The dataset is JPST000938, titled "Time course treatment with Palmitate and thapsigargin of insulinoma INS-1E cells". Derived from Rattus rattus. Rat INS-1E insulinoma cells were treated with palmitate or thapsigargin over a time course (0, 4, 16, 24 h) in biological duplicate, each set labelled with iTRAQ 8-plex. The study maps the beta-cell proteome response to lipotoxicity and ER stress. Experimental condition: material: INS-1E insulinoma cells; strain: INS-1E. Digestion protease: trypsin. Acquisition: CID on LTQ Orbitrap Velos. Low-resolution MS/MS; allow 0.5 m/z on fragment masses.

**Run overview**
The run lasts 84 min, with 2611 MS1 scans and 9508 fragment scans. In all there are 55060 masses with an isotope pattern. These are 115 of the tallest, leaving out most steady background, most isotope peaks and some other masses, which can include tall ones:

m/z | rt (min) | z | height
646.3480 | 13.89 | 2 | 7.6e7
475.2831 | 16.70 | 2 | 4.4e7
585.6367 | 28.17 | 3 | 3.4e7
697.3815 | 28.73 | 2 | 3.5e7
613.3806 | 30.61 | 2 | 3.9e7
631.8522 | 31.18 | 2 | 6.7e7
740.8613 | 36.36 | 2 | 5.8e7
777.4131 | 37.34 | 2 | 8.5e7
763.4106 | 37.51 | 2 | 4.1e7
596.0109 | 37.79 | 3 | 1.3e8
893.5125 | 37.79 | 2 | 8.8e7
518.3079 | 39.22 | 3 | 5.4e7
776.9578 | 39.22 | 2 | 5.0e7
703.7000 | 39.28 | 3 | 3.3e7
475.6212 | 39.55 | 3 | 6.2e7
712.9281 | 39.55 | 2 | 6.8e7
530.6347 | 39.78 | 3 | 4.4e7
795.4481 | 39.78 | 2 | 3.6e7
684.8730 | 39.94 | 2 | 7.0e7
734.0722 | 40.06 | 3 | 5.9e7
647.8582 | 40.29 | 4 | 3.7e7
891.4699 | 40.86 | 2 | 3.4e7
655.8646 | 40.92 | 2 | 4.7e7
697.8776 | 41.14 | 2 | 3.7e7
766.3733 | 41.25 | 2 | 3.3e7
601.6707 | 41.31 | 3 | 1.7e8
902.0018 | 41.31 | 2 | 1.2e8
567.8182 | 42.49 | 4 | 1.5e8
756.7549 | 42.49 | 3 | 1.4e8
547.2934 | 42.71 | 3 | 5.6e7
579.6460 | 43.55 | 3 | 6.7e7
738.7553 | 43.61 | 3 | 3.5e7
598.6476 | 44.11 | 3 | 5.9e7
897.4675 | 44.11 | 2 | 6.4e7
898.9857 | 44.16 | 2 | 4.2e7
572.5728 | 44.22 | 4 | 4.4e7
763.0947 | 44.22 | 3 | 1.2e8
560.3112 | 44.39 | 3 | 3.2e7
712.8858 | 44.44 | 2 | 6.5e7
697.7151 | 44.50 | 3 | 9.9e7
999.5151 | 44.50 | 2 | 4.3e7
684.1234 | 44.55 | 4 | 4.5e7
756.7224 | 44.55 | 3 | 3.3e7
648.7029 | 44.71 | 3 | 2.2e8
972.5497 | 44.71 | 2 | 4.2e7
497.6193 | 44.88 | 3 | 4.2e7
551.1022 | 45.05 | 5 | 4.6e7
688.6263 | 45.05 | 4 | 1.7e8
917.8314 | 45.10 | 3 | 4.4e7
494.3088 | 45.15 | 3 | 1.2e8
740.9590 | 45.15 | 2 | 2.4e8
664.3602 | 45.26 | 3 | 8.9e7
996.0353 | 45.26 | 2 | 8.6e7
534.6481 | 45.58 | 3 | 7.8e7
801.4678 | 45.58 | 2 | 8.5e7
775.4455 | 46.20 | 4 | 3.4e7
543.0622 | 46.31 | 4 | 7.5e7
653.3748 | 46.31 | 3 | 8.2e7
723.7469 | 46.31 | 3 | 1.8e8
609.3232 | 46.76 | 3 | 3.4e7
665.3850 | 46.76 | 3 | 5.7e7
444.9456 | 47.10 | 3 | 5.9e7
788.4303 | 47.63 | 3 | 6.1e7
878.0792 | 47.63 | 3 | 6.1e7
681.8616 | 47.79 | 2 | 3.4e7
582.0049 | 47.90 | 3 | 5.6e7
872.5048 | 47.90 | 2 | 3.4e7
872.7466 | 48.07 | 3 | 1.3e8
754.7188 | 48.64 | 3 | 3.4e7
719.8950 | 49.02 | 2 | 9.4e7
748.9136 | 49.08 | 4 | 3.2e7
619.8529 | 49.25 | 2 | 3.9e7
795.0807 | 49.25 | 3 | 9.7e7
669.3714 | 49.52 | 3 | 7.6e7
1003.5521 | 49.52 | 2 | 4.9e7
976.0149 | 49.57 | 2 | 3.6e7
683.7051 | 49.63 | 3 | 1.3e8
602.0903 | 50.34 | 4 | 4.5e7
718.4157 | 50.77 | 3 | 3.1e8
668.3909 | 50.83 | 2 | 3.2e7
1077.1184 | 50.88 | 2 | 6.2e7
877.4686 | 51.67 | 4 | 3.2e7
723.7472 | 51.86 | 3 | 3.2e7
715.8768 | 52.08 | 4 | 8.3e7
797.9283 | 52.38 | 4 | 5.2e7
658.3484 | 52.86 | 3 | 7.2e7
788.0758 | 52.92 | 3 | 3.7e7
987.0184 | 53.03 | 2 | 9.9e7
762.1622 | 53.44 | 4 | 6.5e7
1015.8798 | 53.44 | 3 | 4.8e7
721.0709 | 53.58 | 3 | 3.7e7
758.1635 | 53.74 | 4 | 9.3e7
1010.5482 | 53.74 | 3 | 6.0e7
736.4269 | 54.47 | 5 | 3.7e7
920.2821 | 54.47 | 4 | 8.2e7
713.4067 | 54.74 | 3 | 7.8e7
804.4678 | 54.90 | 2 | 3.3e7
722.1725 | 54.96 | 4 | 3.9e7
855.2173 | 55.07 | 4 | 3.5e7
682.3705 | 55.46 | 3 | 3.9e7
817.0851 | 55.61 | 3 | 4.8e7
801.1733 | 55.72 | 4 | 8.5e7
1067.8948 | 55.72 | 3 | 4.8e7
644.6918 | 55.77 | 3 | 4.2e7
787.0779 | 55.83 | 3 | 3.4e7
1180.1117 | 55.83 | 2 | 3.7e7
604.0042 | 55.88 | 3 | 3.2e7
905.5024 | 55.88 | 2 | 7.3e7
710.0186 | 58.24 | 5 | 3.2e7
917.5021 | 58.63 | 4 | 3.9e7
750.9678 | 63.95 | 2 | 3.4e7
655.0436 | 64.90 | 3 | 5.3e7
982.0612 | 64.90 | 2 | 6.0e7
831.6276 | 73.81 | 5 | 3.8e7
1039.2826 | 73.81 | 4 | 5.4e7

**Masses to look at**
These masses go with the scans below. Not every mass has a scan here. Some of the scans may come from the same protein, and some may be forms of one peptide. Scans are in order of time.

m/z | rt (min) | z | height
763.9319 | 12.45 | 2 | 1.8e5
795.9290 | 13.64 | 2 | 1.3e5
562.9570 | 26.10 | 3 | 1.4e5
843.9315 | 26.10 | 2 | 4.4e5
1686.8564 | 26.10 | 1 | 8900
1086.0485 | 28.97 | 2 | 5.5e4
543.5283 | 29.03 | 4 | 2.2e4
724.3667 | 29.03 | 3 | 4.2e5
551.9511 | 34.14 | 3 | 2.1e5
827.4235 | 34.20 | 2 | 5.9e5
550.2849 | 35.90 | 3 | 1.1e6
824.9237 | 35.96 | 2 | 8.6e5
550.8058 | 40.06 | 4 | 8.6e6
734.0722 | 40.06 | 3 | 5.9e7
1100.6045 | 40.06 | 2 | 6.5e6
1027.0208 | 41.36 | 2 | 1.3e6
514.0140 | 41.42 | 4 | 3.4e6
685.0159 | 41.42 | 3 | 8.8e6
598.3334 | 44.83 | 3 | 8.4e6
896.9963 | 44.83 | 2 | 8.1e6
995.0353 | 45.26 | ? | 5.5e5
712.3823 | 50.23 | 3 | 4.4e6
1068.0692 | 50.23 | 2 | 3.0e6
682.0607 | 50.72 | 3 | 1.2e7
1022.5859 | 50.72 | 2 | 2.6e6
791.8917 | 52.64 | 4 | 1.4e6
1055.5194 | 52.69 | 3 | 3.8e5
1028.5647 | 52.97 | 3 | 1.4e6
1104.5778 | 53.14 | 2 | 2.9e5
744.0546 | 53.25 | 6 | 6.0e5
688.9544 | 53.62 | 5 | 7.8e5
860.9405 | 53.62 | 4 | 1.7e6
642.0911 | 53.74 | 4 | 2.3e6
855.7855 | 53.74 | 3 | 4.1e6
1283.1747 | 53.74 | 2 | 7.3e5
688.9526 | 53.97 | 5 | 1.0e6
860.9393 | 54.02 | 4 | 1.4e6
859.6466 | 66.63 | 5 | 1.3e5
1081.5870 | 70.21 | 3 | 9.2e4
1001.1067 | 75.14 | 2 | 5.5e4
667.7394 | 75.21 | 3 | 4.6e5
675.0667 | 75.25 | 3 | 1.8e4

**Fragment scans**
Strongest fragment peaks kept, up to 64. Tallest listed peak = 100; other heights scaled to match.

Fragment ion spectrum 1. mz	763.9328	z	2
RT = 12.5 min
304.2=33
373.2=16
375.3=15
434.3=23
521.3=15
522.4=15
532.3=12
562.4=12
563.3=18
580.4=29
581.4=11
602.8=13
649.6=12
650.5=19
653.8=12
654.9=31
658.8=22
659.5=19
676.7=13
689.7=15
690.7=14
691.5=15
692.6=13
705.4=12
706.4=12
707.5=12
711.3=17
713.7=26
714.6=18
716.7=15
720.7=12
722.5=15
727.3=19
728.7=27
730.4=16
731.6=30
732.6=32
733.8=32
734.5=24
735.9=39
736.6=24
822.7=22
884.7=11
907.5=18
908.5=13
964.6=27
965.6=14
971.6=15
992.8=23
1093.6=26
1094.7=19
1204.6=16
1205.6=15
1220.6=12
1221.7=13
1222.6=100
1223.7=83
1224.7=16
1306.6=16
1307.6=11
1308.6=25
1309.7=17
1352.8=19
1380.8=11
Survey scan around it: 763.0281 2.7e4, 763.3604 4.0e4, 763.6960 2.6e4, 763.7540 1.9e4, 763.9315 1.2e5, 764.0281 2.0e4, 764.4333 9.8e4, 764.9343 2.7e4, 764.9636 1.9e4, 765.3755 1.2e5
Assignments: 304.2 [y2], 434.3 [b1], 532.3 [y4], 563.3 [b2], 964.6 [y5], 965.6 [y5 M+1], 1093.6 [y6], 1352.8 [b6]
Peptide call: [+304.2054]-EEK[+304.2054]VEER
Confidence in the match: 0.75
Not ruled out: [+304.2054]-K[+304.2054]VEEEER [0.10]
Different peptides fit this precursor.

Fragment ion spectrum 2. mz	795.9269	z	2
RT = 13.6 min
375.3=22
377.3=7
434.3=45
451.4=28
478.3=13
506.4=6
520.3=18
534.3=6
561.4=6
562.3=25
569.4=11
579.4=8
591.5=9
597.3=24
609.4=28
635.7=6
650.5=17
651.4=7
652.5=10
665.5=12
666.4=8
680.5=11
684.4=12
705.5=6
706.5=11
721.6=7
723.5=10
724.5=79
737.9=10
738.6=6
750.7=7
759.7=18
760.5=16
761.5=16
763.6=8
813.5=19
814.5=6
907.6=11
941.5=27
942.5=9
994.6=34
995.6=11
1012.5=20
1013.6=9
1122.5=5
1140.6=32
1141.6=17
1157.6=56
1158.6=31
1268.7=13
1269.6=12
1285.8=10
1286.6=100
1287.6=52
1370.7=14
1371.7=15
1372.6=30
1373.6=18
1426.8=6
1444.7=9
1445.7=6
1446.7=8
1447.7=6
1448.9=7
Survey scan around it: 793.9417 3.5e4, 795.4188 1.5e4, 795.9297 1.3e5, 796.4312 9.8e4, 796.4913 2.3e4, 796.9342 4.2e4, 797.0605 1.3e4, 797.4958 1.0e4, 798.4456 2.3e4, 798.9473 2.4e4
Assignments: 434.3 [b1], 451.4 [y1], 561.4 [y2-H2O], 562.3 [y2-NH3], 569.4 [a2], 597.3 [b2], 650.5 [y3], 651.4 [y3 M+1], 684.4 [b3], 813.5 [b4], 814.5 [b4 M+1], 907.6 [y5], 941.5 [b5], 942.5 [b5 M+1], 994.6 [y6], 995.6 [y6 M+1], 1012.5 [b6], 1013.6 [b6 M+1], 1122.5 [b7-H2O], 1140.6 [b7], 1141.6 [b7 M+1], 1157.6 [y7], 1158.6 [y7 M+1]
Peptide call: [+304.2054]-EYSEQAQK[+304.2054]
Confidence in the match: 0.99

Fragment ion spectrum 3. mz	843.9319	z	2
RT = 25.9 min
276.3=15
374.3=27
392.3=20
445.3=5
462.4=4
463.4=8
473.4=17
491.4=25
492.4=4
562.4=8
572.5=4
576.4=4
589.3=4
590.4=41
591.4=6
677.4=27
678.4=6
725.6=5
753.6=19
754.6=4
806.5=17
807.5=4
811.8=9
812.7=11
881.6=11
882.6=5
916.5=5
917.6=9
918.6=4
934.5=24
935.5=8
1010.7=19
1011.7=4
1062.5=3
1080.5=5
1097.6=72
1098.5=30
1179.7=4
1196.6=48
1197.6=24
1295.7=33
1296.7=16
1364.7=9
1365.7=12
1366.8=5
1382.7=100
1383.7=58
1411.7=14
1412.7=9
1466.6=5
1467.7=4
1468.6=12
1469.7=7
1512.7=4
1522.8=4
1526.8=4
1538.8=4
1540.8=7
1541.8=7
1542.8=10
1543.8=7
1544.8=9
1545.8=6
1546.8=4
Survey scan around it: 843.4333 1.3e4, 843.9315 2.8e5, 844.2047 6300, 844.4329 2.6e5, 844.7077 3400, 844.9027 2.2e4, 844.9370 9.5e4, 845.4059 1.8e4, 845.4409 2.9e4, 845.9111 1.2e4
Assignments: 276.3 [y2], 392.3 [b1], 445.3 [y4-NH3], 462.4 [y4], 463.4 [a2], 473.4 [b2-H2O], 491.4 [b2], 492.4 [b2 M+1], 562.4 [a3], 572.5 [b3-H2O], 576.4 [y5], 590.4 [b3], 591.4 [b3 M+1], 677.4 [y6], 678.4 [y6 M+1], 725.6 [a4], 753.6 [b4], 754.6 [b4 M+1], 806.5 [y7], 807.5 [y7 M+1], 881.6 [b5], 882.6 [b5 M+1], 916.5 [y8-H2O], 917.6 [y8-NH3], 918.6 [y8-NH3 M+1], 934.5 [y8], 935.5 [y8 M+1], 1010.7 [b6], 1011.7 [b6 M+1], 1080.5 [y9-NH3], 1097.6 [y9], 1098.5 [y9 M+1], 1179.7 [y10-NH3], 1196.6 [y10], 1197.6 [y10 M+1], 1295.7 [y11], 1296.7 [y11 M+1], 1411.7 [b10], 1412.7 [b10 M+1], 1512.7 [b11]
Peptide call: [+304.2054]-SVVYQETNGETR
Confidence in the match: 0.99

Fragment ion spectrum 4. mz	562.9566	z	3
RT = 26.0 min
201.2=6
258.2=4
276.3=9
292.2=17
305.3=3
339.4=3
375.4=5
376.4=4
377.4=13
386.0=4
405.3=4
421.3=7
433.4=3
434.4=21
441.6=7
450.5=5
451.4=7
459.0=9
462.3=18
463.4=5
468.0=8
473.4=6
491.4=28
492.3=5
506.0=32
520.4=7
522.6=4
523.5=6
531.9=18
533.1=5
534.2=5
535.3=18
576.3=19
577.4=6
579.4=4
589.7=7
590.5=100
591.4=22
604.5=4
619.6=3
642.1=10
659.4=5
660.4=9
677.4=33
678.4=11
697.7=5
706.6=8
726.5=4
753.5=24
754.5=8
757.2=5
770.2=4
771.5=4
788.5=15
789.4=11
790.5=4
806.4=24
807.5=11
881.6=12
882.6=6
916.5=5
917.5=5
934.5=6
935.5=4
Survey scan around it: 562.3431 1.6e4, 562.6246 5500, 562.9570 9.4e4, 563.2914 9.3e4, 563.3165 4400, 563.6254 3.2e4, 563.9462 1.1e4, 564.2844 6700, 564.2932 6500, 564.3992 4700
Same neutral mass as scan 3, in a different charge state and at about the same time. Recurring here: scan 3's b4, b5, y2, y4, y5, y6, y7 and y8.
Assignments: 276.3 [y2], 339.4 [y6 2+], 377.4 [b4 2+], 405.3 [y3], 459.0 [y8-H2O 2+], 462.3 [y4], 468.0 [y8 2+], 473.4 [b2-H2O], 491.4 [b2], 492.3 [b2 M+1], 506.0 [b6 2+], 576.3 [y5], 577.4 [y5 M+1], 590.5 [b3], 591.4 [b3 M+1], 642.1 [b9 2+], 659.4 [y6-H2O], 660.4 [y6-NH3], 677.4 [y6], 678.4 [y6 M+1], 706.6 [b10 2+], 753.5 [b4], 754.5 [b4 M+1], 788.5 [y7-H2O], 806.4 [y7], 807.5 [y7 M+1], 881.6 [b5], 882.6 [b5 M+1], 916.5 [y8-H2O], 917.5 [y8-NH3], 934.5 [y8], 935.5 [y8 M+1]
Peptide call: [+304.2054]-SVVYQETNGETR
Confidence in the match: 0.99

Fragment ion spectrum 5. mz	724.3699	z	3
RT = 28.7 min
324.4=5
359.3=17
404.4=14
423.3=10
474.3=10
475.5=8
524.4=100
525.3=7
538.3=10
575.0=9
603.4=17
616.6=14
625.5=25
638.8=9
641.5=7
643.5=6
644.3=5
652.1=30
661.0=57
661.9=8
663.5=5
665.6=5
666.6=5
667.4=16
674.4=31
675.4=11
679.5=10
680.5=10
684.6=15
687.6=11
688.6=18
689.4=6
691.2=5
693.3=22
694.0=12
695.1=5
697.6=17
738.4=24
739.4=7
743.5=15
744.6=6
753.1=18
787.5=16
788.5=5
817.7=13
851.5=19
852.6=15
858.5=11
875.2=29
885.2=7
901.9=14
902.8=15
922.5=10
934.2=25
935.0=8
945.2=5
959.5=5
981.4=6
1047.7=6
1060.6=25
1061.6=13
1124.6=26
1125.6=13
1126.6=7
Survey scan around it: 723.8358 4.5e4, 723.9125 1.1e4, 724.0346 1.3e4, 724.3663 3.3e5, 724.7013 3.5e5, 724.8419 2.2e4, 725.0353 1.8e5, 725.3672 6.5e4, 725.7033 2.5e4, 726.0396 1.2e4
Assignments: 324.4 [b3 2+], 404.4 [b1], 423.3 [y3], 524.4 [b7 2+], 538.3 [y4], 575.0 [b8 2+], 616.6 [b9-H2O 2+], 625.5 [b9 2+], 652.1 [b10-H2O 2+], 661.0 [b10 2+], 667.4 [y5], 738.4 [y6], 739.4 [y6 M+1], 753.1 [b12 2+], 817.7 [b13 2+], 851.5 [y7], 875.2 [b14 2+], 922.5 [y8], 1047.7 [b7], 1124.6 [y10], 1125.6 [y10 M+1]
Peptide call: [+304.2054]-VSRSPTDTTALAEDM[+15.9949]TR
Confidence in the match: 0.99

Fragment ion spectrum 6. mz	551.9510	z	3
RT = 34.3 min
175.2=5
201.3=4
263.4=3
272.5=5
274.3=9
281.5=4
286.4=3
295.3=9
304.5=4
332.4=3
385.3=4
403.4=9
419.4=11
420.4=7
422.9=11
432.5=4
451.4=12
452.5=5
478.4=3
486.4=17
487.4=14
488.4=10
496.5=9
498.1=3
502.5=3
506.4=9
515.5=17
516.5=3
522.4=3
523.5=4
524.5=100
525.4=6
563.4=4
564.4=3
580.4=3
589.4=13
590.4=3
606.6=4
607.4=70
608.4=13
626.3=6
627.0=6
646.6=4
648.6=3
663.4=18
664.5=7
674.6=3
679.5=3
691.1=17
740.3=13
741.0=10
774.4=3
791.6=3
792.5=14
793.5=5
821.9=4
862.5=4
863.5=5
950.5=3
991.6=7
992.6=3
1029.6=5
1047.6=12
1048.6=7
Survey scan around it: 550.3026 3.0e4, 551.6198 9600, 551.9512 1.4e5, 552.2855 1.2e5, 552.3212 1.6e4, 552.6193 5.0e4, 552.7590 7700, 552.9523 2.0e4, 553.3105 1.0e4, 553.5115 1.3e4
Assignments: 175.2 [y1], 274.3 [y2], 385.3 [y3-H2O], 403.4 [y3], 419.4 [b1], 422.9 [b6-H2O 2+], 478.4 [a2], 496.5 [b7 2+], 506.4 [b2], 515.5 [y9-H2O 2+], 524.5 [y9 2+], 589.4 [b3-H2O], 607.4 [b3], 608.4 [b3 M+1], 663.4 [y5], 664.5 [y5 M+1], 691.1 [b10 2+], 740.3 [b11 2+], 791.6 [b5], 792.5 [y6], 793.5 [y6 M+1], 862.5 [b6], 863.5 [y7], 950.5 [y8], 991.6 [b7], 992.6 [b7 M+1], 1029.6 [y9-H2O], 1047.6 [y9], 1048.6 [y9 M+1]
Peptide call: [+304.2054]-NSTPSAELM[+15.9949]EVR
Confidence in the match: 0.99

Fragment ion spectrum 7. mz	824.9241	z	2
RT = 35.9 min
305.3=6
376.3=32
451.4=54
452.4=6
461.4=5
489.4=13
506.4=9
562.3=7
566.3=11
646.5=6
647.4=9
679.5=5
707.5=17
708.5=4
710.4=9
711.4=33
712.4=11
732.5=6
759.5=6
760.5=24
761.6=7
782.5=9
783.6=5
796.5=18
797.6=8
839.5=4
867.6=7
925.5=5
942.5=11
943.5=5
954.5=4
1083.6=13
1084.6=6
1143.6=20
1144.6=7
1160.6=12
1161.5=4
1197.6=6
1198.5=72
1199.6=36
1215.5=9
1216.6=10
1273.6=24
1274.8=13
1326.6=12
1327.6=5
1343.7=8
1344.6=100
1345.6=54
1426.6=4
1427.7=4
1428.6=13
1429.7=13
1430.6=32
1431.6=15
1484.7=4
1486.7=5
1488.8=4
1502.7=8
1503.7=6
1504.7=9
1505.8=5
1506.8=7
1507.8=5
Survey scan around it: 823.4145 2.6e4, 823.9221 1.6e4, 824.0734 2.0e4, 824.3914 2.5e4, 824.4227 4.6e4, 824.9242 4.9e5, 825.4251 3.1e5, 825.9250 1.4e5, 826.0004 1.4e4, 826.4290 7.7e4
Assignments: 376.3 [b1], 451.4 [y1], 452.4 [y1 M+1], 461.4 [a2], 489.4 [b2], 566.3 [y2], 679.5 [a3], 707.5 [b3], 708.5 [b3 M+1], 782.5 [y4], 783.6 [y4 M+1], 839.5 [a4], 867.6 [b4], 925.5 [y5-NH3], 942.5 [y5], 943.5 [y5 M+1], 954.5 [b5], 1083.6 [b6], 1084.6 [b6 M+1], 1143.6 [y6-NH3], 1144.6 [y6-NH3 M+1], 1160.6 [y6], 1161.5 [y6 M+1], 1198.5 [b7], 1199.6 [b7 M+1], 1273.6 [y7], 1274.8 [y7 M+1]
Peptide call: [+304.2054]-ALW[+31.9898]C[+57.0215]SEDK[+304.2054]
Confidence in the match: 0.90

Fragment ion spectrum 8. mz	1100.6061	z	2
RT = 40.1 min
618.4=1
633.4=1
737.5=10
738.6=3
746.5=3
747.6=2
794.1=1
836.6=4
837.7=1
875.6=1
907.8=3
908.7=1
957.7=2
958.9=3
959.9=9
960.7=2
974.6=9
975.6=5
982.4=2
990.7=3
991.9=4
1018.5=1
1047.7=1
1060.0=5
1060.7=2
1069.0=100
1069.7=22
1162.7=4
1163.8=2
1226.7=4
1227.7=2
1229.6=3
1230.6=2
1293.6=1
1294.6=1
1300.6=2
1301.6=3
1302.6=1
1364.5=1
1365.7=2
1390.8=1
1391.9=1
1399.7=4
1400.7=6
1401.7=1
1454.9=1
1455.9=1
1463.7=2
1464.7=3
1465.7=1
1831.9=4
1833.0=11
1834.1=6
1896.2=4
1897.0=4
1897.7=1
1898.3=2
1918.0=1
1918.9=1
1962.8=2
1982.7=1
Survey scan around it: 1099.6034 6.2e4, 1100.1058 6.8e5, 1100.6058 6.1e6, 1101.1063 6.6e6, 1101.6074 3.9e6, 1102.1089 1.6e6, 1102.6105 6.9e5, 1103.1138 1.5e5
Assignments: 737.5 [b1], 738.6 [b1 M+1], 746.5 [y6], 747.6 [y6 M+1], 836.6 [b2], 837.7 [b2 M+1], 907.8 [b3], 908.7 [b3 M+1], 974.6 [y8], 975.6 [y8 M+1], 1226.7 [b6], 1227.7 [b6 M+1], 1454.9 [b8], 1455.9 [b8 M+1], 1463.7 [y13]
Peptide call: [+304.2054]-K[+304.2054]VAGM[+15.9949]DVELTVEER
Confidence in the match: 0.90

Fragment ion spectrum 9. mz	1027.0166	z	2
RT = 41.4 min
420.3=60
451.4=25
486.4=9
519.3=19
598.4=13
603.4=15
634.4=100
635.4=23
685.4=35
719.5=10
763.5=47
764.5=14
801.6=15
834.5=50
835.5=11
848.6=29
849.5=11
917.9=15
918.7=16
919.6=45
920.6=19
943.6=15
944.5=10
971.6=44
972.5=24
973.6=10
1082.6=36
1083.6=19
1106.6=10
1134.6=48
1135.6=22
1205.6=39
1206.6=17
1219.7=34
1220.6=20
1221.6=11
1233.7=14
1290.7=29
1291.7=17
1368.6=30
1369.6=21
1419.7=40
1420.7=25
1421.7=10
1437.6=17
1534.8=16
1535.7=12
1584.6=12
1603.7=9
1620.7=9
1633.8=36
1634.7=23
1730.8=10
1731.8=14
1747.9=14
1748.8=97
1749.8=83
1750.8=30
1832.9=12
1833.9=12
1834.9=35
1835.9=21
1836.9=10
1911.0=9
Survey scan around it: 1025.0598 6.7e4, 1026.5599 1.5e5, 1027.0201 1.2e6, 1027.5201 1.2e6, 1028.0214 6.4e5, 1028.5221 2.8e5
Assignments: 420.3 [b1], 451.4 [y1], 486.4 [b6 2+], 519.3 [b2], 598.4 [y2], 603.4 [b8 2+], 634.4 [b3], 635.4 [b3 M+1], 685.4 [y3], 763.5 [b4], 764.5 [b4 M+1], 834.5 [b5], 835.5 [b5 M+1], 848.6 [y4], 849.5 [y4 M+1], 919.6 [y5], 920.6 [y5 M+1], 971.6 [b6], 972.5 [b6 M+1], 1082.6 [y6], 1083.6 [y6 M+1], 1106.6 [a7], 1134.6 [b7], 1135.6 [b7 M+1], 1205.6 [b8], 1206.6 [b8 M+1], 1219.7 [y7], 1220.6 [y7 M+1], 1290.7 [y8], 1291.7 [y8 M+1], 1368.6 [b9], 1369.6 [b9 M+1], 1419.7 [y9], 1420.7 [y9 M+1], 1437.6 [b10-H2O], 1534.8 [y10], 1535.7 [y10 M+1], 1633.8 [y11], 1634.7 [y11 M+1]
Peptide call: [+304.2054]-DVDEAHYAYSFK[+304.2054]
Confidence in the match: 0.90

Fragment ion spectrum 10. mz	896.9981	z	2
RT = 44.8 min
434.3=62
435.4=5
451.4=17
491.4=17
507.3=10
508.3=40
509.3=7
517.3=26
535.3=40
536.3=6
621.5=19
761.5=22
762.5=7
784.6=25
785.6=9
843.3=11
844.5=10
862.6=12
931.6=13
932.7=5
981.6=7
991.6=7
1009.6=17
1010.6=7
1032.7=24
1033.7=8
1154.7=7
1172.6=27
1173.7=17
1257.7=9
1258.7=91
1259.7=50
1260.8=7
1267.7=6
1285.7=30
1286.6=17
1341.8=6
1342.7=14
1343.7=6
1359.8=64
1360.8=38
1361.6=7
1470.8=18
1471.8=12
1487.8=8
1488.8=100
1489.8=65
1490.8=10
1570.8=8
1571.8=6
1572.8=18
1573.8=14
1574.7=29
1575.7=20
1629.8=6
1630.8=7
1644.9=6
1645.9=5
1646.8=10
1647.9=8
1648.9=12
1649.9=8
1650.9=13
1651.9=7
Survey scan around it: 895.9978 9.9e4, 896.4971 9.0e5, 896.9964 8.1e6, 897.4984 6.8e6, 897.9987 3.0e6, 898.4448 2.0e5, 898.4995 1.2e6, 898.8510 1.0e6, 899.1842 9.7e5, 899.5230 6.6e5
Assignments: 434.3 [b1], 435.4 [b1 M+1], 451.4 [y1], 491.4 [y2-NH3], 507.3 [a2], 508.3 [y2], 509.3 [y2 M+1], 517.3 [b2-H2O], 535.3 [b2], 536.3 [b2 M+1], 621.5 [y3], 761.5 [b4], 762.5 [b4 M+1], 784.6 [y4], 785.6 [y4 M+1], 862.6 [b5], 931.6 [y5], 932.7 [y5 M+1], 981.6 [a6], 991.6 [b6-H2O], 1009.6 [b6], 1010.6 [b6 M+1], 1032.7 [y6], 1033.7 [y6 M+1], 1154.7 [b7-H2O], 1172.6 [b7], 1173.7 [b7 M+1], 1257.7 [a8], 1258.7 [y8], 1259.7 [y8 M+1], 1267.7 [b8-H2O], 1285.7 [b8], 1286.6 [b8 M+1], 1341.8 [y9-H2O], 1342.7 [b9], 1343.7 [b9 M+1], 1359.8 [y9], 1360.8 [y9 M+1]
Peptide call: [+304.2054]-ETPETFYIGK[+304.2054]
Confidence in the match: 0.99

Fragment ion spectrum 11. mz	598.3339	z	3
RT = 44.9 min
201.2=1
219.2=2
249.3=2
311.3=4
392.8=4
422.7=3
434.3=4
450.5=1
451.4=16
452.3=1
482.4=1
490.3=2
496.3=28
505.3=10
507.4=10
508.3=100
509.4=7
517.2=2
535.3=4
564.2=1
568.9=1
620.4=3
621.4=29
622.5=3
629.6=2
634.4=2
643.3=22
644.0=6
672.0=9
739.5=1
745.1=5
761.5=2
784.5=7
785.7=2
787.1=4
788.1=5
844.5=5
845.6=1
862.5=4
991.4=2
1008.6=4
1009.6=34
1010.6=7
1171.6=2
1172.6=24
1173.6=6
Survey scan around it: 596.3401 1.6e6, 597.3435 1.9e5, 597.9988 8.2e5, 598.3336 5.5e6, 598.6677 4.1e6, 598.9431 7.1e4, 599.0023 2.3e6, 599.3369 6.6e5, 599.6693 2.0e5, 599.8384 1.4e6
The same neutral mass as scan 10, in a different charge state and at about the same time. Shared peaks include scan 10's b4, b5, b6, b7, y1, y2, y3 and y4.
Assignments: 311.3 [y3 2+], 392.8 [y4 2+], 422.7 [b5-H2O 2+], 434.3 [b1], 451.4 [y1], 452.3 [y1 M+1], 490.3 [y2-H2O], 496.3 [b6-H2O 2+], 505.3 [b6 2+], 507.4 [a2], 508.3 [y2], 509.4 [y2 M+1], 535.3 [b2], 621.4 [y3], 622.5 [y3 M+1], 643.3 [b8 2+], 761.5 [b4], 784.5 [y4], 785.7 [y4 M+1], 844.5 [b5-H2O], 845.6 [b5-H2O M+1], 862.5 [b5], 1009.6 [b6], 1010.6 [b6 M+1], 1172.6 [b7], 1173.6 [b7 M+1]
Peptide call: [+304.2054]-ETPETFYIGK[+304.2054]
Confidence in the match: 0.99

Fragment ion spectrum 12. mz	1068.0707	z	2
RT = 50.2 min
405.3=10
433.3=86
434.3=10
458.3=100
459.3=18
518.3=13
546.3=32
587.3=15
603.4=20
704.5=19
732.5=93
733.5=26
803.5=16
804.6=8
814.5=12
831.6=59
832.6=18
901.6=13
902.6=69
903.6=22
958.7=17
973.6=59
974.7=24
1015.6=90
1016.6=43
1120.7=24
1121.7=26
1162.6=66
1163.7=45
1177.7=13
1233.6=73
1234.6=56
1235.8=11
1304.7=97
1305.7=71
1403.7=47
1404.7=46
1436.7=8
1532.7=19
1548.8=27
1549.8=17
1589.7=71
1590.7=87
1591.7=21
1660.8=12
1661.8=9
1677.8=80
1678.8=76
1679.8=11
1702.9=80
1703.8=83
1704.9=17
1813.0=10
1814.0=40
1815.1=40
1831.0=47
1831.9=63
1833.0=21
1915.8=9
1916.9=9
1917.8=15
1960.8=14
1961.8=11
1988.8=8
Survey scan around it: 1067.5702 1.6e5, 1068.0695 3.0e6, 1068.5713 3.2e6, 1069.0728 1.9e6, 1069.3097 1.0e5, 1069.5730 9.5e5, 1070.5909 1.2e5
Assignments: 405.3 [a1], 433.3 [b1], 434.3 [b1 M+1], 458.3 [y4], 459.3 [y4 M+1], 518.3 [a2], 546.3 [b2], 587.3 [y5], 603.4 [b3], 704.5 [a4], 732.5 [b4], 733.5 [b4 M+1], 803.5 [a5], 814.5 [b5-NH3 or y7], 831.6 [b5], 832.6 [b5 M+1], 901.6 [y8], 902.6 [b6], 903.6 [b6 M+1], 958.7 [y9], 973.6 [b7], 974.7 [b7 M+1], 1015.6 [y10], 1016.6 [y10 M+1], 1120.7 [b8], 1162.6 [y11], 1163.7 [y11 M+1], 1177.7 [b9], 1233.6 [y12], 1304.7 [y13], 1305.7 [y13 M+1], 1403.7 [y14], 1404.7 [y14 M+1], 1532.7 [y15], 1548.8 [b13], 1549.8 [b13 M+1], 1589.7 [y16], 1590.7 [y16 M+1], 1660.8 [b14-NH3], 1661.8 [b14-NH3 M+1], 1677.8 [b14], 1678.8 [b14 M+1], 1702.9 [y17], 1703.8 [y17 M+1]
Peptide call: [+304.2054]-QLGEVAAFGGSNIEPSVR
Confidence in the match: 0.99

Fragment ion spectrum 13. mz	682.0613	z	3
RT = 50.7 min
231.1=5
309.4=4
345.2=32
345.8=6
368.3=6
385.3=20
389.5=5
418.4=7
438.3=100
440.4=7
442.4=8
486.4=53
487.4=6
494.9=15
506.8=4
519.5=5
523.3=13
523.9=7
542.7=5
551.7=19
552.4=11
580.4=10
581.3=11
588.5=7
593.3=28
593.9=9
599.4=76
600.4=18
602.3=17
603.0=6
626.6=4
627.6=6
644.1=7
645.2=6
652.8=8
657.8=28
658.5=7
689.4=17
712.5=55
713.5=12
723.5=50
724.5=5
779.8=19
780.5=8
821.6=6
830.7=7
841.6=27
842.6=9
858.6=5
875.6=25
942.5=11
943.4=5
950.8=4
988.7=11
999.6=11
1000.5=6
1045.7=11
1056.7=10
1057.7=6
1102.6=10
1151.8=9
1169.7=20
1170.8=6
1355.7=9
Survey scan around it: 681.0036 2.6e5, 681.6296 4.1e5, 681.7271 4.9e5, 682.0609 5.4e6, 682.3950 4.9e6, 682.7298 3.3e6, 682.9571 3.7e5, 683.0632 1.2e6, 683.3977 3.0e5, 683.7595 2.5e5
Assignments: 345.2 [b3 2+], 368.3 [y3-NH3], 385.3 [y3], 438.3 [b5 2+], 486.4 [y4], 487.4 [y4 M+1], 494.9 [b6 2+], 523.3 [b7 2+], 551.7 [b8 2+], 581.3 [y5-H2O], 593.3 [b9-H2O 2+], 599.4 [y5], 600.4 [y5 M+1], 602.3 [b9 2+], 689.4 [b3], 712.5 [y6], 713.5 [y6 M+1], 723.5 [b11 2+], 779.8 [b12 2+], 821.6 [b13-H2O 2+], 830.7 [b13 2+], 841.6 [y7], 842.6 [y7 M+1], 858.6 [b5-NH3], 875.6 [b5], 942.5 [y8], 943.4 [y8 M+1], 988.7 [b6], 999.6 [y9], 1000.5 [y9 M+1], 1045.7 [b7], 1056.7 [y10], 1057.7 [y10 M+1], 1102.6 [b8], 1151.8 [y11-H2O], 1169.7 [y11], 1170.8 [y11 M+1], 1355.7 [y13]
Peptide call: [+304.2054]-RLDADLGGTEILTPLR
Confidence in the match: 0.99

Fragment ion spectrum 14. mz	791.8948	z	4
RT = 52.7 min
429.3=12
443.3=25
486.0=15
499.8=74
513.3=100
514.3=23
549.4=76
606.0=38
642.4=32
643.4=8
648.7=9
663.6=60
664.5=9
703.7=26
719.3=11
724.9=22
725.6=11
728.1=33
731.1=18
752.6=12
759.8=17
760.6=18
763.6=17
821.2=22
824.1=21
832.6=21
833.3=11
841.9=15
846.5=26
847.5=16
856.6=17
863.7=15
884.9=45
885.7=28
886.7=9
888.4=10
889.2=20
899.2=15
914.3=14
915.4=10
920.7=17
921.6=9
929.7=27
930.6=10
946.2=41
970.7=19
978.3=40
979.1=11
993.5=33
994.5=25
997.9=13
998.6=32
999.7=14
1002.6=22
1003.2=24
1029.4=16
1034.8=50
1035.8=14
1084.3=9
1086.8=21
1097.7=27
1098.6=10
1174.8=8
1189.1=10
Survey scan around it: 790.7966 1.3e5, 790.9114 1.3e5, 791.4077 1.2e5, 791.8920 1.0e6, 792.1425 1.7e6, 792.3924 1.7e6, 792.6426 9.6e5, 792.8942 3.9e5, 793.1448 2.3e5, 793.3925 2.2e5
Assignments: 443.3 [b4 2+], 499.8 [b5 2+], 513.3 [y4], 514.3 [y4 M+1], 549.4 [b6 2+], 606.0 [b7 2+], 642.4 [y5], 643.4 [y5 M+1], 663.6 [b8 2+], 728.1 [b9 2+], 821.2 [b11 2+], 846.5 [y7], 847.5 [y7 M+1], 884.9 [b19 3+], 899.2 [b12 2+], 920.7 [y15 2+], 978.3 [y16 2+], 993.5 [y8], 994.5 [y8 M+1], 998.6 [b5], 999.7 [b5 M+1], 1034.8 [y17 2+], 1084.3 [y18 2+], 1086.8 [b15 2+], 1097.7 [b6], 1098.6 [b6 M+1]
Peptide call: [+304.2054]-RC[+57.0215]TYLVLDEADRM[+15.9949]LDM[+15.9949]GFEPQIR
Confidence in the match: 0.99

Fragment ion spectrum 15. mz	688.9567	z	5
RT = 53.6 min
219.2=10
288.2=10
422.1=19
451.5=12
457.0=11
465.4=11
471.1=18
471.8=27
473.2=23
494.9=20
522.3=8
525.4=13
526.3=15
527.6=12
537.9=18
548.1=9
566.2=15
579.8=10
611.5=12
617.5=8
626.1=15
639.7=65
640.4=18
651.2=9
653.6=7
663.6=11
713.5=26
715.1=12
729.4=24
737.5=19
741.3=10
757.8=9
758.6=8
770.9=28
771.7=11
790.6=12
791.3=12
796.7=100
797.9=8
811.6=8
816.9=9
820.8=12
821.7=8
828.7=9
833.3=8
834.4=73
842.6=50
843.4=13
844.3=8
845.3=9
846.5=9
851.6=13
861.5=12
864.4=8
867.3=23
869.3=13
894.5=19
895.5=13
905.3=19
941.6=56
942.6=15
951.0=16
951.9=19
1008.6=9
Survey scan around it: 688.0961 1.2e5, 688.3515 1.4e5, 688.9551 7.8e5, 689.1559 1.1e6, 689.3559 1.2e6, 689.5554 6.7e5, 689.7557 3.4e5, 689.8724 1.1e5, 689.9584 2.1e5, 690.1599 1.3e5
Assignments: 451.5 [y1], 465.4 [b1], 566.2 [b2], 611.5 [y7 2+], 639.7 [y8 2+], 729.4 [b3], 796.7 [y17 3+], 834.4 [y18 3+], 842.6 [b4], 843.4 [b4 M+1], 894.5 [b12 2+], 941.6 [b5], 942.6 [b5 M+1], 951.0 [b13 2+], 1008.6 [b14 2+]
Peptide call: [+304.2054]-C[+57.0215]TYLVLDEADRM[+15.9949]LDM[+15.9949]GFEPQIRK[+304.2054]
Confidence in the match: 0.99

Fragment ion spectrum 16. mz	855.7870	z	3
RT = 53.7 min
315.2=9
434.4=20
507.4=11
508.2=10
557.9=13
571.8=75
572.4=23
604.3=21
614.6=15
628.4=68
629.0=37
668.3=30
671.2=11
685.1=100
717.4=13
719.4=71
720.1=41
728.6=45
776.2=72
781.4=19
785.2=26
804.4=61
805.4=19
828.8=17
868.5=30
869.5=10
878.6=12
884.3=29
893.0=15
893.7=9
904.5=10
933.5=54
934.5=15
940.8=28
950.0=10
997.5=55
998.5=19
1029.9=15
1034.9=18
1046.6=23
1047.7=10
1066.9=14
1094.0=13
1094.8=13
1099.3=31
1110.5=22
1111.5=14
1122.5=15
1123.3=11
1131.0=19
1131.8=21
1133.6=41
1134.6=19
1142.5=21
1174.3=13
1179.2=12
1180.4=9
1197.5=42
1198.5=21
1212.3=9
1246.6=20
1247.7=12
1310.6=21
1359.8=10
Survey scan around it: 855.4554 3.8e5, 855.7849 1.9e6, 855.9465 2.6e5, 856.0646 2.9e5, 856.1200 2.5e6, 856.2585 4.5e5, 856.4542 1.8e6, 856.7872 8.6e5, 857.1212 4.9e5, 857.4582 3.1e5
Assignments: 507.4 [b3 2+], 508.2 [y4], 571.8 [b4 2+], 628.4 [b5 2+], 668.3 [y5], 685.1 [b6 2+], 728.6 [b7 2+], 781.4 [y6], 785.2 [b8 2+], 868.5 [y7], 869.5 [y7 M+1], 884.3 [b10-H2O 2+], 893.0 [b10 2+], 997.5 [y8], 998.5 [y8 M+1], 1029.9 [b12 2+], 1066.9 [y15 2+], 1094.0 [b13 2+], 1110.5 [y9], 1111.5 [y9 M+1], 1197.5 [y10], 1198.5 [y10 M+1], 1310.6 [y11]
Peptide call: [+304.2054]-EK[+304.2054]FEILSLESLC[+57.0215]EGM[+15.9949]R
Confidence in the match: 0.99

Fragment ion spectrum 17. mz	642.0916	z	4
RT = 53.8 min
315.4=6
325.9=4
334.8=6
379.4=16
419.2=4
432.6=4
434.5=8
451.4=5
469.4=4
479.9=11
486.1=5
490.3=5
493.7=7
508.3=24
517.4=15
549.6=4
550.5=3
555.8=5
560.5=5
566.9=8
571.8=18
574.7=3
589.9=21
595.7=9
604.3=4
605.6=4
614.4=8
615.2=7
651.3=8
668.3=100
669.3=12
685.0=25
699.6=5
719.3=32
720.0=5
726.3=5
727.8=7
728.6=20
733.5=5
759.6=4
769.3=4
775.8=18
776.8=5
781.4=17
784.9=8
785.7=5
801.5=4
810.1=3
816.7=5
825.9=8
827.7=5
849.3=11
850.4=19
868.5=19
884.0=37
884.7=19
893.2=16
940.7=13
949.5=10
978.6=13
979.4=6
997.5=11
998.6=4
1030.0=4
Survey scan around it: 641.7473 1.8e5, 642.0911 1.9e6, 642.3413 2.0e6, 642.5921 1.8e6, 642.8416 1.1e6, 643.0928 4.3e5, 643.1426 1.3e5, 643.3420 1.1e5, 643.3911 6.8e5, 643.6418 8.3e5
The same neutral mass as scan 16, in a different charge state and at about the same time. Recurring here: that scan's b6 2+, b7 2+, b10 2+, y4, y5, y6, y7 and y8.
Assignments: 379.4 [y3], 508.3 [y4], 555.8 [y9 2+], 571.8 [b4 2+], 651.3 [y5-NH3], 668.3 [y5], 669.3 [y5 M+1], 685.0 [b6 2+], 728.6 [b7 2+], 781.4 [y6], 850.4 [y7-H2O or y14 2+], 868.5 [y7], 884.0 [b10-H2O 2+], 893.2 [b10 2+], 940.7 [b11-H2O 2+], 949.5 [b11 2+], 997.5 [y8], 998.6 [y8 M+1]
Peptide call: [+304.2054]-EK[+304.2054]FEILSLESLC[+57.0215]EGM[+15.9949]R
Confidence in the match: 0.99

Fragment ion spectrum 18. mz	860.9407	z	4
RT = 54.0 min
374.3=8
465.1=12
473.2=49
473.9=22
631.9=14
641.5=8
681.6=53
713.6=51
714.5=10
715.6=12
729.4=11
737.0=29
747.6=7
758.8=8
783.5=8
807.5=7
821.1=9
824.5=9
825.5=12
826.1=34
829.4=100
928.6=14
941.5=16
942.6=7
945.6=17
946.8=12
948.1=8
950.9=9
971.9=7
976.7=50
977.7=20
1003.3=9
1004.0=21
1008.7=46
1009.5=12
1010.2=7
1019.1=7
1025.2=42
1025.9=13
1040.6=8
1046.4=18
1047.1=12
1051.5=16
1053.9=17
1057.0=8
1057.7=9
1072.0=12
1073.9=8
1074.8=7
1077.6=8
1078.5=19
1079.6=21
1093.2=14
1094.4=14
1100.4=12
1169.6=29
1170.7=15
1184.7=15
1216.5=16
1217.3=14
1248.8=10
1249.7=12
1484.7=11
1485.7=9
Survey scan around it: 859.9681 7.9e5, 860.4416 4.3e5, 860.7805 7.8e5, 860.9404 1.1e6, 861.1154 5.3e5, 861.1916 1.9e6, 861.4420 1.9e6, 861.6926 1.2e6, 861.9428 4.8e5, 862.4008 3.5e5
Same neutral mass as scan 15, at another charge and at about the same time. Recurring here: that scan's b1, b3, b5, b13 2+ and b14 2+.
Assignments: 465.1 [b1], 473.2 [y5 2+], 713.6 [y9 2+], 729.4 [b3], 821.1 [b11 2+], 824.5 [b4-H2O], 928.6 [y5-NH3], 941.5 [b5], 942.6 [b5 M+1], 945.6 [y5], 946.8 [y5 M+1], 950.9 [b13 2+], 1008.7 [b14 2+], 1057.7 [y6-NH3], 1072.0 [y15 2+], 1169.6 [b7], 1170.7 [b7 M+1], 1248.8 [b18 2+], 1484.7 [b10], 1485.7 [b10 M+1]
Peptide call: [+304.2054]-C[+57.0215]TYLVLDEADRM[+15.9949]LDM[+15.9949]GFEPQIRK[+304.2054]
Confidence in the match: 0.99

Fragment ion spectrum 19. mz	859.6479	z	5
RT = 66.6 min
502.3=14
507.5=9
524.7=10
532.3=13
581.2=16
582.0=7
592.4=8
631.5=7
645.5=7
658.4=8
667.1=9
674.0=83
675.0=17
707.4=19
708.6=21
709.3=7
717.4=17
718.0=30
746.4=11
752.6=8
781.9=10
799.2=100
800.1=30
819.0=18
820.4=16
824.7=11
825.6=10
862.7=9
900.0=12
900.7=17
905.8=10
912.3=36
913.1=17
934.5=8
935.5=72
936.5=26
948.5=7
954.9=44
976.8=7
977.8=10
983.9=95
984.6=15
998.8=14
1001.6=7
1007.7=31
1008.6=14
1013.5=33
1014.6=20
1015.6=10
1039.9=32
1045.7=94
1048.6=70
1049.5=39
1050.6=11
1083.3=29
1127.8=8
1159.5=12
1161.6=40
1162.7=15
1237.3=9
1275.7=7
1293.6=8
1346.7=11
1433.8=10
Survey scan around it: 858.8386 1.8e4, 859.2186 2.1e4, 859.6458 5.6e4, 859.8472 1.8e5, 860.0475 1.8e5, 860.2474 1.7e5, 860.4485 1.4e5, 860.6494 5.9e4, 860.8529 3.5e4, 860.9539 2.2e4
Assignments: 507.5 [y9 2+], 532.3 [y4], 592.4 [b3], 645.5 [y5], 667.1 [y11 2+], 674.0 [b10 2+], 707.4 [b4], 717.4 [y12 2+ or b11 2+], 752.6 [y16 3+], 799.2 [y13 2+], 820.4 [b5], 824.7 [y18 3+], 905.8 [y20 3+], 935.5 [b6], 936.5 [b6 M+1], 983.9 [y22 3+], 1013.5 [y9], 1014.6 [y9 M+1], 1048.6 [b7], 1049.5 [b7 M+1], 1161.6 [b8], 1162.7 [b8 M+1], 1275.7 [b9], 1346.7 [b10], 1433.8 [y12 or b11]
Peptide call: [+304.2054]-SAEDLDLLNASFQDESK[+304.2054]ILYTW[+31.9898]TPGTLLHYGR
Confidence in the match: 0.70

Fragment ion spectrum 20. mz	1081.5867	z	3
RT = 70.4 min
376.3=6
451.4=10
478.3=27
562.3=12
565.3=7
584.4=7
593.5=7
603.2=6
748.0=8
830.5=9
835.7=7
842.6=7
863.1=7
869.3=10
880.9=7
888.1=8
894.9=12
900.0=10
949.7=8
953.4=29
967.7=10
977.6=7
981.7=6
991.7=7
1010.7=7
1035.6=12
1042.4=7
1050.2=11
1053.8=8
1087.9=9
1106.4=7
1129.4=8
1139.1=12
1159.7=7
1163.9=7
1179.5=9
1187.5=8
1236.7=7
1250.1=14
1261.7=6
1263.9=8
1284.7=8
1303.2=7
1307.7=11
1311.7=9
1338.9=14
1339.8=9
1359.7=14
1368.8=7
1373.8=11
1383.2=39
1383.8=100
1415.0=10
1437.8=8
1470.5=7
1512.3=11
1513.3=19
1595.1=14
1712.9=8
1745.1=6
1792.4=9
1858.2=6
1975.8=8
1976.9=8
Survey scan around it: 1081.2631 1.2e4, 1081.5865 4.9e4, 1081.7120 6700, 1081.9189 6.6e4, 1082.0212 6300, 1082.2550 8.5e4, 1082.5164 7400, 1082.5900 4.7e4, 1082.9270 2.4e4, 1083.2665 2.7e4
Assignments: 451.4 [y1], 830.5 [y5-NH3], 1010.7 [b17-H2O 2+], 1053.8 [b8-H2O], 1415.0 [y10], 1858.2 [y14]
Peptide call: [+304.2054]-SLVAAPVEIAEC[+57.0215]GPEPIPYPDPALK[+304.2054] isolated at M+1
Confidence in the match: 0.40
Not ruled out: [+304.2054]-ALEVIPEIM[+15.9949]QGIYMQLSHIQEPRAR [0.05]
Different peptides fit this precursor.

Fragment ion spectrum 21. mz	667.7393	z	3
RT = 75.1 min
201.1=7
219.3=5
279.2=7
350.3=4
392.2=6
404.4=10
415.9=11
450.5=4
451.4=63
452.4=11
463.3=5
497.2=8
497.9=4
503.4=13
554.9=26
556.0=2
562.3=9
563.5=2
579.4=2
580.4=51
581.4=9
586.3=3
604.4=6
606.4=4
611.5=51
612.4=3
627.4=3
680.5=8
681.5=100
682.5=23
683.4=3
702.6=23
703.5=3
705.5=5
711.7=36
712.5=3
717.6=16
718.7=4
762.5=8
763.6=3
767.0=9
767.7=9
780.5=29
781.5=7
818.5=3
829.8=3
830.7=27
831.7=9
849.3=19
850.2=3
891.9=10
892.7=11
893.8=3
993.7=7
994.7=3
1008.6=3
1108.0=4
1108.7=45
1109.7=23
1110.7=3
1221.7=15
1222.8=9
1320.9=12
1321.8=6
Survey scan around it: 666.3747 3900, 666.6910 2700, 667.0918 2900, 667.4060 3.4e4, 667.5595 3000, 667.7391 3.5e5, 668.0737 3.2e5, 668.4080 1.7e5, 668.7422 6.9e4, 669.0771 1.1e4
Assignments: 404.4 [b1], 415.9 [b5 2+], 451.4 [y1], 452.4 [y1 M+1], 497.2 [b6 2+], 503.4 [b2], 554.9 [b7 2+], 562.3 [y2-H2O], 580.4 [y2], 581.4 [y2 M+1], 604.4 [b3], 611.5 [b8 2+], 681.5 [y3], 682.5 [y3 M+1], 702.6 [b10-H2O 2+], 711.7 [b10 2+], 717.6 [b4], 718.7 [b4 M+1], 762.5 [y4-H2O], 767.0 [b11-H2O 2+], 780.5 [y4], 781.5 [y4 M+1], 830.7 [b5], 831.7 [b5 M+1], 993.7 [b6], 994.7 [b6 M+1], 1008.6 [y6], 1108.7 [b7], 1109.7 [b7 M+1], 1221.7 [b8], 1222.8 [b8 M+1], 1320.9 [b9], 1321.8 [b9 M+1]
Peptide call: [+304.2054]-VVTLLYDLVTEK[+304.2054]
Confidence in the match: 0.99

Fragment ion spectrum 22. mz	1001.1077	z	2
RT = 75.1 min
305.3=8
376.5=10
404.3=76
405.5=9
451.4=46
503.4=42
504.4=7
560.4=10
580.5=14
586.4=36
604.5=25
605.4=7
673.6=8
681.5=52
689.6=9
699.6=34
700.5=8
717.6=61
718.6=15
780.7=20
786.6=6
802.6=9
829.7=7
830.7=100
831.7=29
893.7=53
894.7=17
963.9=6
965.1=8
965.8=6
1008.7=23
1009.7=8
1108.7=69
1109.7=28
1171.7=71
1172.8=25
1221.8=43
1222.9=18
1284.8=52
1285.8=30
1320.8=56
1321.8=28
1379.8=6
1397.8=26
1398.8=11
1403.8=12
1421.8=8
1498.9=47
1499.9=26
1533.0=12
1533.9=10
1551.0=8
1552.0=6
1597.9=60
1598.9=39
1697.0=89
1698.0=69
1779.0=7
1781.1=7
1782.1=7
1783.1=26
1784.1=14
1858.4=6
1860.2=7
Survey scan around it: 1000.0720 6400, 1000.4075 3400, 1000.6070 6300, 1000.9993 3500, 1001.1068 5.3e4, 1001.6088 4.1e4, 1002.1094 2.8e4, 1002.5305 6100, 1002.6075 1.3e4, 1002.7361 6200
The same neutral mass as scan 21, at another charge and at about the same time. Recurring here: scan 21's b7, b8, b9, y1, y2, y3, y4 and y6.
Assignments: 404.3 [b1], 405.5 [b1 M+1], 451.4 [y1], 503.4 [b2], 504.4 [b2 M+1], 580.5 [y2], 586.4 [b3-H2O or y7 2+], 604.5 [b3], 605.4 [b3 M+1], 681.5 [y3], 689.6 [a4], 699.6 [b4-H2O or y9 2+], 717.6 [b4], 718.6 [b4 M+1], 780.7 [y4], 802.6 [a5], 830.7 [b5], 831.7 [b5 M+1], 893.7 [y5], 894.7 [y5 M+1], 965.8 [a6], 1008.7 [y6], 1009.7 [y6 M+1], 1108.7 [b7], 1109.7 [b7 M+1], 1171.7 [y7], 1172.8 [y7 M+1], 1221.8 [b8], 1222.9 [b8 M+1], 1284.8 [y8], 1285.8 [y8 M+1], 1320.8 [b9], 1321.8 [b9 M+1], 1379.8 [y9-H2O], 1397.8 [y9], 1398.8 [y9 M+1], 1403.8 [b10-H2O], 1421.8 [b10], 1498.9 [y10], 1499.9 [y10 M+1], 1533.0 [b11-H2O], 1533.9 [b11-H2O M+1], 1551.0 [b11], 1552.0 [b11 M+1], 1597.9 [y11], 1598.9 [y11 M+1]
Peptide call: [+304.2054]-VVTLLYDLVTEK[+304.2054]
Confidence in the match: 0.99

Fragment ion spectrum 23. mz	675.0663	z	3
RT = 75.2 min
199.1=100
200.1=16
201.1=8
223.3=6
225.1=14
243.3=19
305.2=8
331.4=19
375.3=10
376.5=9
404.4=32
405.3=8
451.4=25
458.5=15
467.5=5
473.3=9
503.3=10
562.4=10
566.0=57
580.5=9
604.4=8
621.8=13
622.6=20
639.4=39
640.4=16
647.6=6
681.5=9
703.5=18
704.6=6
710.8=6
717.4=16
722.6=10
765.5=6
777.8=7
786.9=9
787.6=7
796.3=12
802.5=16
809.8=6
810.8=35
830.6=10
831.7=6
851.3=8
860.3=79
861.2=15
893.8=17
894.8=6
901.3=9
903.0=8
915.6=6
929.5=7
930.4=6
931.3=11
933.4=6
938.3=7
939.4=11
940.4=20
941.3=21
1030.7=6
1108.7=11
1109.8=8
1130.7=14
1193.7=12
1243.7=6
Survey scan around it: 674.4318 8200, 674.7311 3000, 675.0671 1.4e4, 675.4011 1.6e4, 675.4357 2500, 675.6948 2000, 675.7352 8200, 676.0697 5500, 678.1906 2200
Compared with scan 22, this peptide measures about 21.98 Da heavier. Shared peaks include that scan's b1, b2, b3, b4, b5, y1, y2 and y3. Moved by the same mass: that scan's b7 to 1130.7, b8 to 1243.7, y6 to 1030.7, y7 to 1193.7.
Assignments: 404.4 [b1], 405.3 [b1 M+1], 451.4 [y1], 503.3 [b2], 562.4 [y2-H2O], 566.0 [b7 2+], 580.5 [y2], 604.4 [b3], 622.6 [b8 2+], 681.5 [y3], 717.4 [b4], 722.6 [b10 2+], 786.9 [b11 2+], 810.8 [y11 2+], 830.6 [b5], 831.7 [b5 M+1], 1030.7 [y6], 1130.7 [b7], 1193.7 [y7], 1243.7 [b8]
Peptide call: [+304.2054]-VVTLLYDLVTEK[+304.2054] plus a sodium ion in place of a proton (+21.982 Da), site not determined
Confidence in the match: 0.90

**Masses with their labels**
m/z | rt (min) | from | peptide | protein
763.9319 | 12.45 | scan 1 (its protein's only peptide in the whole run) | [+304.2054]-EEK[+304.2054]VEER (uncertain) | Cdk11b, if the peptide is right (rests on one peptide)
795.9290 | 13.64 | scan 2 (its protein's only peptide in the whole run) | [+304.2054]-EYSEQAQK[+304.2054] | Sema4c (rests on one peptide)
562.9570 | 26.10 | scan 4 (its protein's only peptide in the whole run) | [+304.2054]-SVVYQETNGETR | Prpsap1 (rests on one peptide)
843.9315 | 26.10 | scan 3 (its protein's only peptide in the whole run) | [+304.2054]-SVVYQETNGETR | Prpsap1 (rests on one peptide)
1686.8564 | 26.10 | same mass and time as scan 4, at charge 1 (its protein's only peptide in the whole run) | [+304.2054]-SVVYQETNGETR | Prpsap1 (rests on one peptide)
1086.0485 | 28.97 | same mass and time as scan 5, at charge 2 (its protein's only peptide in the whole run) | [+304.2054]-VSRSPTDTTALAEDM[+15.9949]TR | Sh3bp1 (rests on one peptide)
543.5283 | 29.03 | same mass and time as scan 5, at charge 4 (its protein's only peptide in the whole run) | [+304.2054]-VSRSPTDTTALAEDM[+15.9949]TR | Sh3bp1 (rests on one peptide)
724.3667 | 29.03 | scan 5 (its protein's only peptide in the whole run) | [+304.2054]-VSRSPTDTTALAEDM[+15.9949]TR | Sh3bp1 (rests on one peptide)
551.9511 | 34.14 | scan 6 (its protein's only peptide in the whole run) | [+304.2054]-NSTPSAELM[+15.9949]EVR | Nbea (rests on one peptide)
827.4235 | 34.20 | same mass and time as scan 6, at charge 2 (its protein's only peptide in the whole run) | [+304.2054]-NSTPSAELM[+15.9949]EVR | Nbea (rests on one peptide)
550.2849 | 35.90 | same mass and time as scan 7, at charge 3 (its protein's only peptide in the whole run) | [+304.2054]-ALW[+31.9898]C[+57.0215]SEDK[+304.2054] | Strap (rests on one peptide)
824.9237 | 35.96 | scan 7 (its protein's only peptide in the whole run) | [+304.2054]-ALW[+31.9898]C[+57.0215]SEDK[+304.2054] | Strap (rests on one peptide)
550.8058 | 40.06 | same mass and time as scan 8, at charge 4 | [+304.2054]-K[+304.2054]VAGM[+15.9949]DVELTVEER | Ywhae
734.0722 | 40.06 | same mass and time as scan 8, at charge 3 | [+304.2054]-K[+304.2054]VAGM[+15.9949]DVELTVEER | Ywhae
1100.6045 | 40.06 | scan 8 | [+304.2054]-K[+304.2054]VAGM[+15.9949]DVELTVEER | Ywhae
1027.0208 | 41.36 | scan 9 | [+304.2054]-DVDEAHYAYSFK[+304.2054] | Supt6h
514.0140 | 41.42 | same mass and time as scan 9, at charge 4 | [+304.2054]-DVDEAHYAYSFK[+304.2054] | Supt6h
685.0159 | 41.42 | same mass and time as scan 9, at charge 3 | [+304.2054]-DVDEAHYAYSFK[+304.2054] | Supt6h
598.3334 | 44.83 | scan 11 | [+304.2054]-ETPETFYIGK[+304.2054] | Supt6h
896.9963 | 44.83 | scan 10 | [+304.2054]-ETPETFYIGK[+304.2054] | Supt6h
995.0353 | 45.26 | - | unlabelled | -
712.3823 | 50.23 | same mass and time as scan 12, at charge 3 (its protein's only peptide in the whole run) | [+304.2054]-QLGEVAAFGGSNIEPSVR | Utrn (rests on one peptide)
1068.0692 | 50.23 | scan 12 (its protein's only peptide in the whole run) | [+304.2054]-QLGEVAAFGGSNIEPSVR | Utrn (rests on one peptide)
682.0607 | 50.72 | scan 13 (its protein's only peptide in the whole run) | [+304.2054]-RLDADLGGTEILTPLR | Vwa5a (rests on one peptide)
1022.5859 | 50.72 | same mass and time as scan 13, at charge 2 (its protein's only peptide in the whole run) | [+304.2054]-RLDADLGGTEILTPLR | Vwa5a (rests on one peptide)
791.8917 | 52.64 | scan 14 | [+304.2054]-RC[+57.0215]TYLVLDEADRM[+15.9949]LDM[+15.9949]GFEPQIR | Ddx17
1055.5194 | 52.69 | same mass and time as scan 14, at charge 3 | [+304.2054]-RC[+57.0215]TYLVLDEADRM[+15.9949]LDM[+15.9949]GFEPQIR | Ddx17
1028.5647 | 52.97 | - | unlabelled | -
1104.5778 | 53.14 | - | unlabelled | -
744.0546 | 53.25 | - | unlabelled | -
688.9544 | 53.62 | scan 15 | [+304.2054]-C[+57.0215]TYLVLDEADRM[+15.9949]LDM[+15.9949]GFEPQIRK[+304.2054] | Ddx17
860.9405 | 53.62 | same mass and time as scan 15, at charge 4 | [+304.2054]-C[+57.0215]TYLVLDEADRM[+15.9949]LDM[+15.9949]GFEPQIRK[+304.2054] | Ddx17
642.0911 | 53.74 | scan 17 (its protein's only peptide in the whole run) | [+304.2054]-EK[+304.2054]FEILSLESLC[+57.0215]EGM[+15.9949]R | Pdcd11 (rests on one peptide)
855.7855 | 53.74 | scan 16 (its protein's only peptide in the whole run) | [+304.2054]-EK[+304.2054]FEILSLESLC[+57.0215]EGM[+15.9949]R | Pdcd11 (rests on one peptide)
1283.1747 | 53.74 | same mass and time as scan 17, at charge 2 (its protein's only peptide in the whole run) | [+304.2054]-EK[+304.2054]FEILSLESLC[+57.0215]EGM[+15.9949]R | Pdcd11 (rests on one peptide)
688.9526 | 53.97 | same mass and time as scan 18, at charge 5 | [+304.2054]-C[+57.0215]TYLVLDEADRM[+15.9949]LDM[+15.9949]GFEPQIRK[+304.2054] | Ddx17
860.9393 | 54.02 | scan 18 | [+304.2054]-C[+57.0215]TYLVLDEADRM[+15.9949]LDM[+15.9949]GFEPQIRK[+304.2054] | Ddx17
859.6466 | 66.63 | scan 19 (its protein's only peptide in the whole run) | [+304.2054]-SAEDLDLLNASFQDESK[+304.2054]ILYTW[+31.9898]TPGTLLHYGR (uncertain) | Synj1, if the peptide is right (rests on one peptide)
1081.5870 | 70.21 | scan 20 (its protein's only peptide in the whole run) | [+304.2054]-SLVAAPVEIAEC[+57.0215]GPEPIPYPDPALK[+304.2054] isolated at M+1 (only a guess) | Nbea, if the peptide is right (rests on one peptide)
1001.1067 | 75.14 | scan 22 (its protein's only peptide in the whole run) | [+304.2054]-VVTLLYDLVTEK[+304.2054] | Sil1 (rests on one peptide)
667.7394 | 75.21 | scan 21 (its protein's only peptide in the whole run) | [+304.2054]-VVTLLYDLVTEK[+304.2054] | Sil1 (rests on one peptide)
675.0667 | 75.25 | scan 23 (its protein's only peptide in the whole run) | [+304.2054]-VVTLLYDLVTEK[+304.2054] + a sodium ion in place of a proton (+21.982 Da) (site open) | Sil1 (rests on one peptide)

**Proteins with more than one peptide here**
- Scans 9, 10 and 11: 2 peptides of SPT6 homolog, histone chaperone and transcription elongation factor (Supt6h, F1LR36, Rattus norvegicus). These scans cover residues 627-638 and 1156-1165 of its 1726 residues.
- Scans 14, 15 and 18: 2 peptides of RNA helicase (Ddx17, A6HSS3, Rattus norvegicus). These scans cover residues 239-262 of its 652 residues.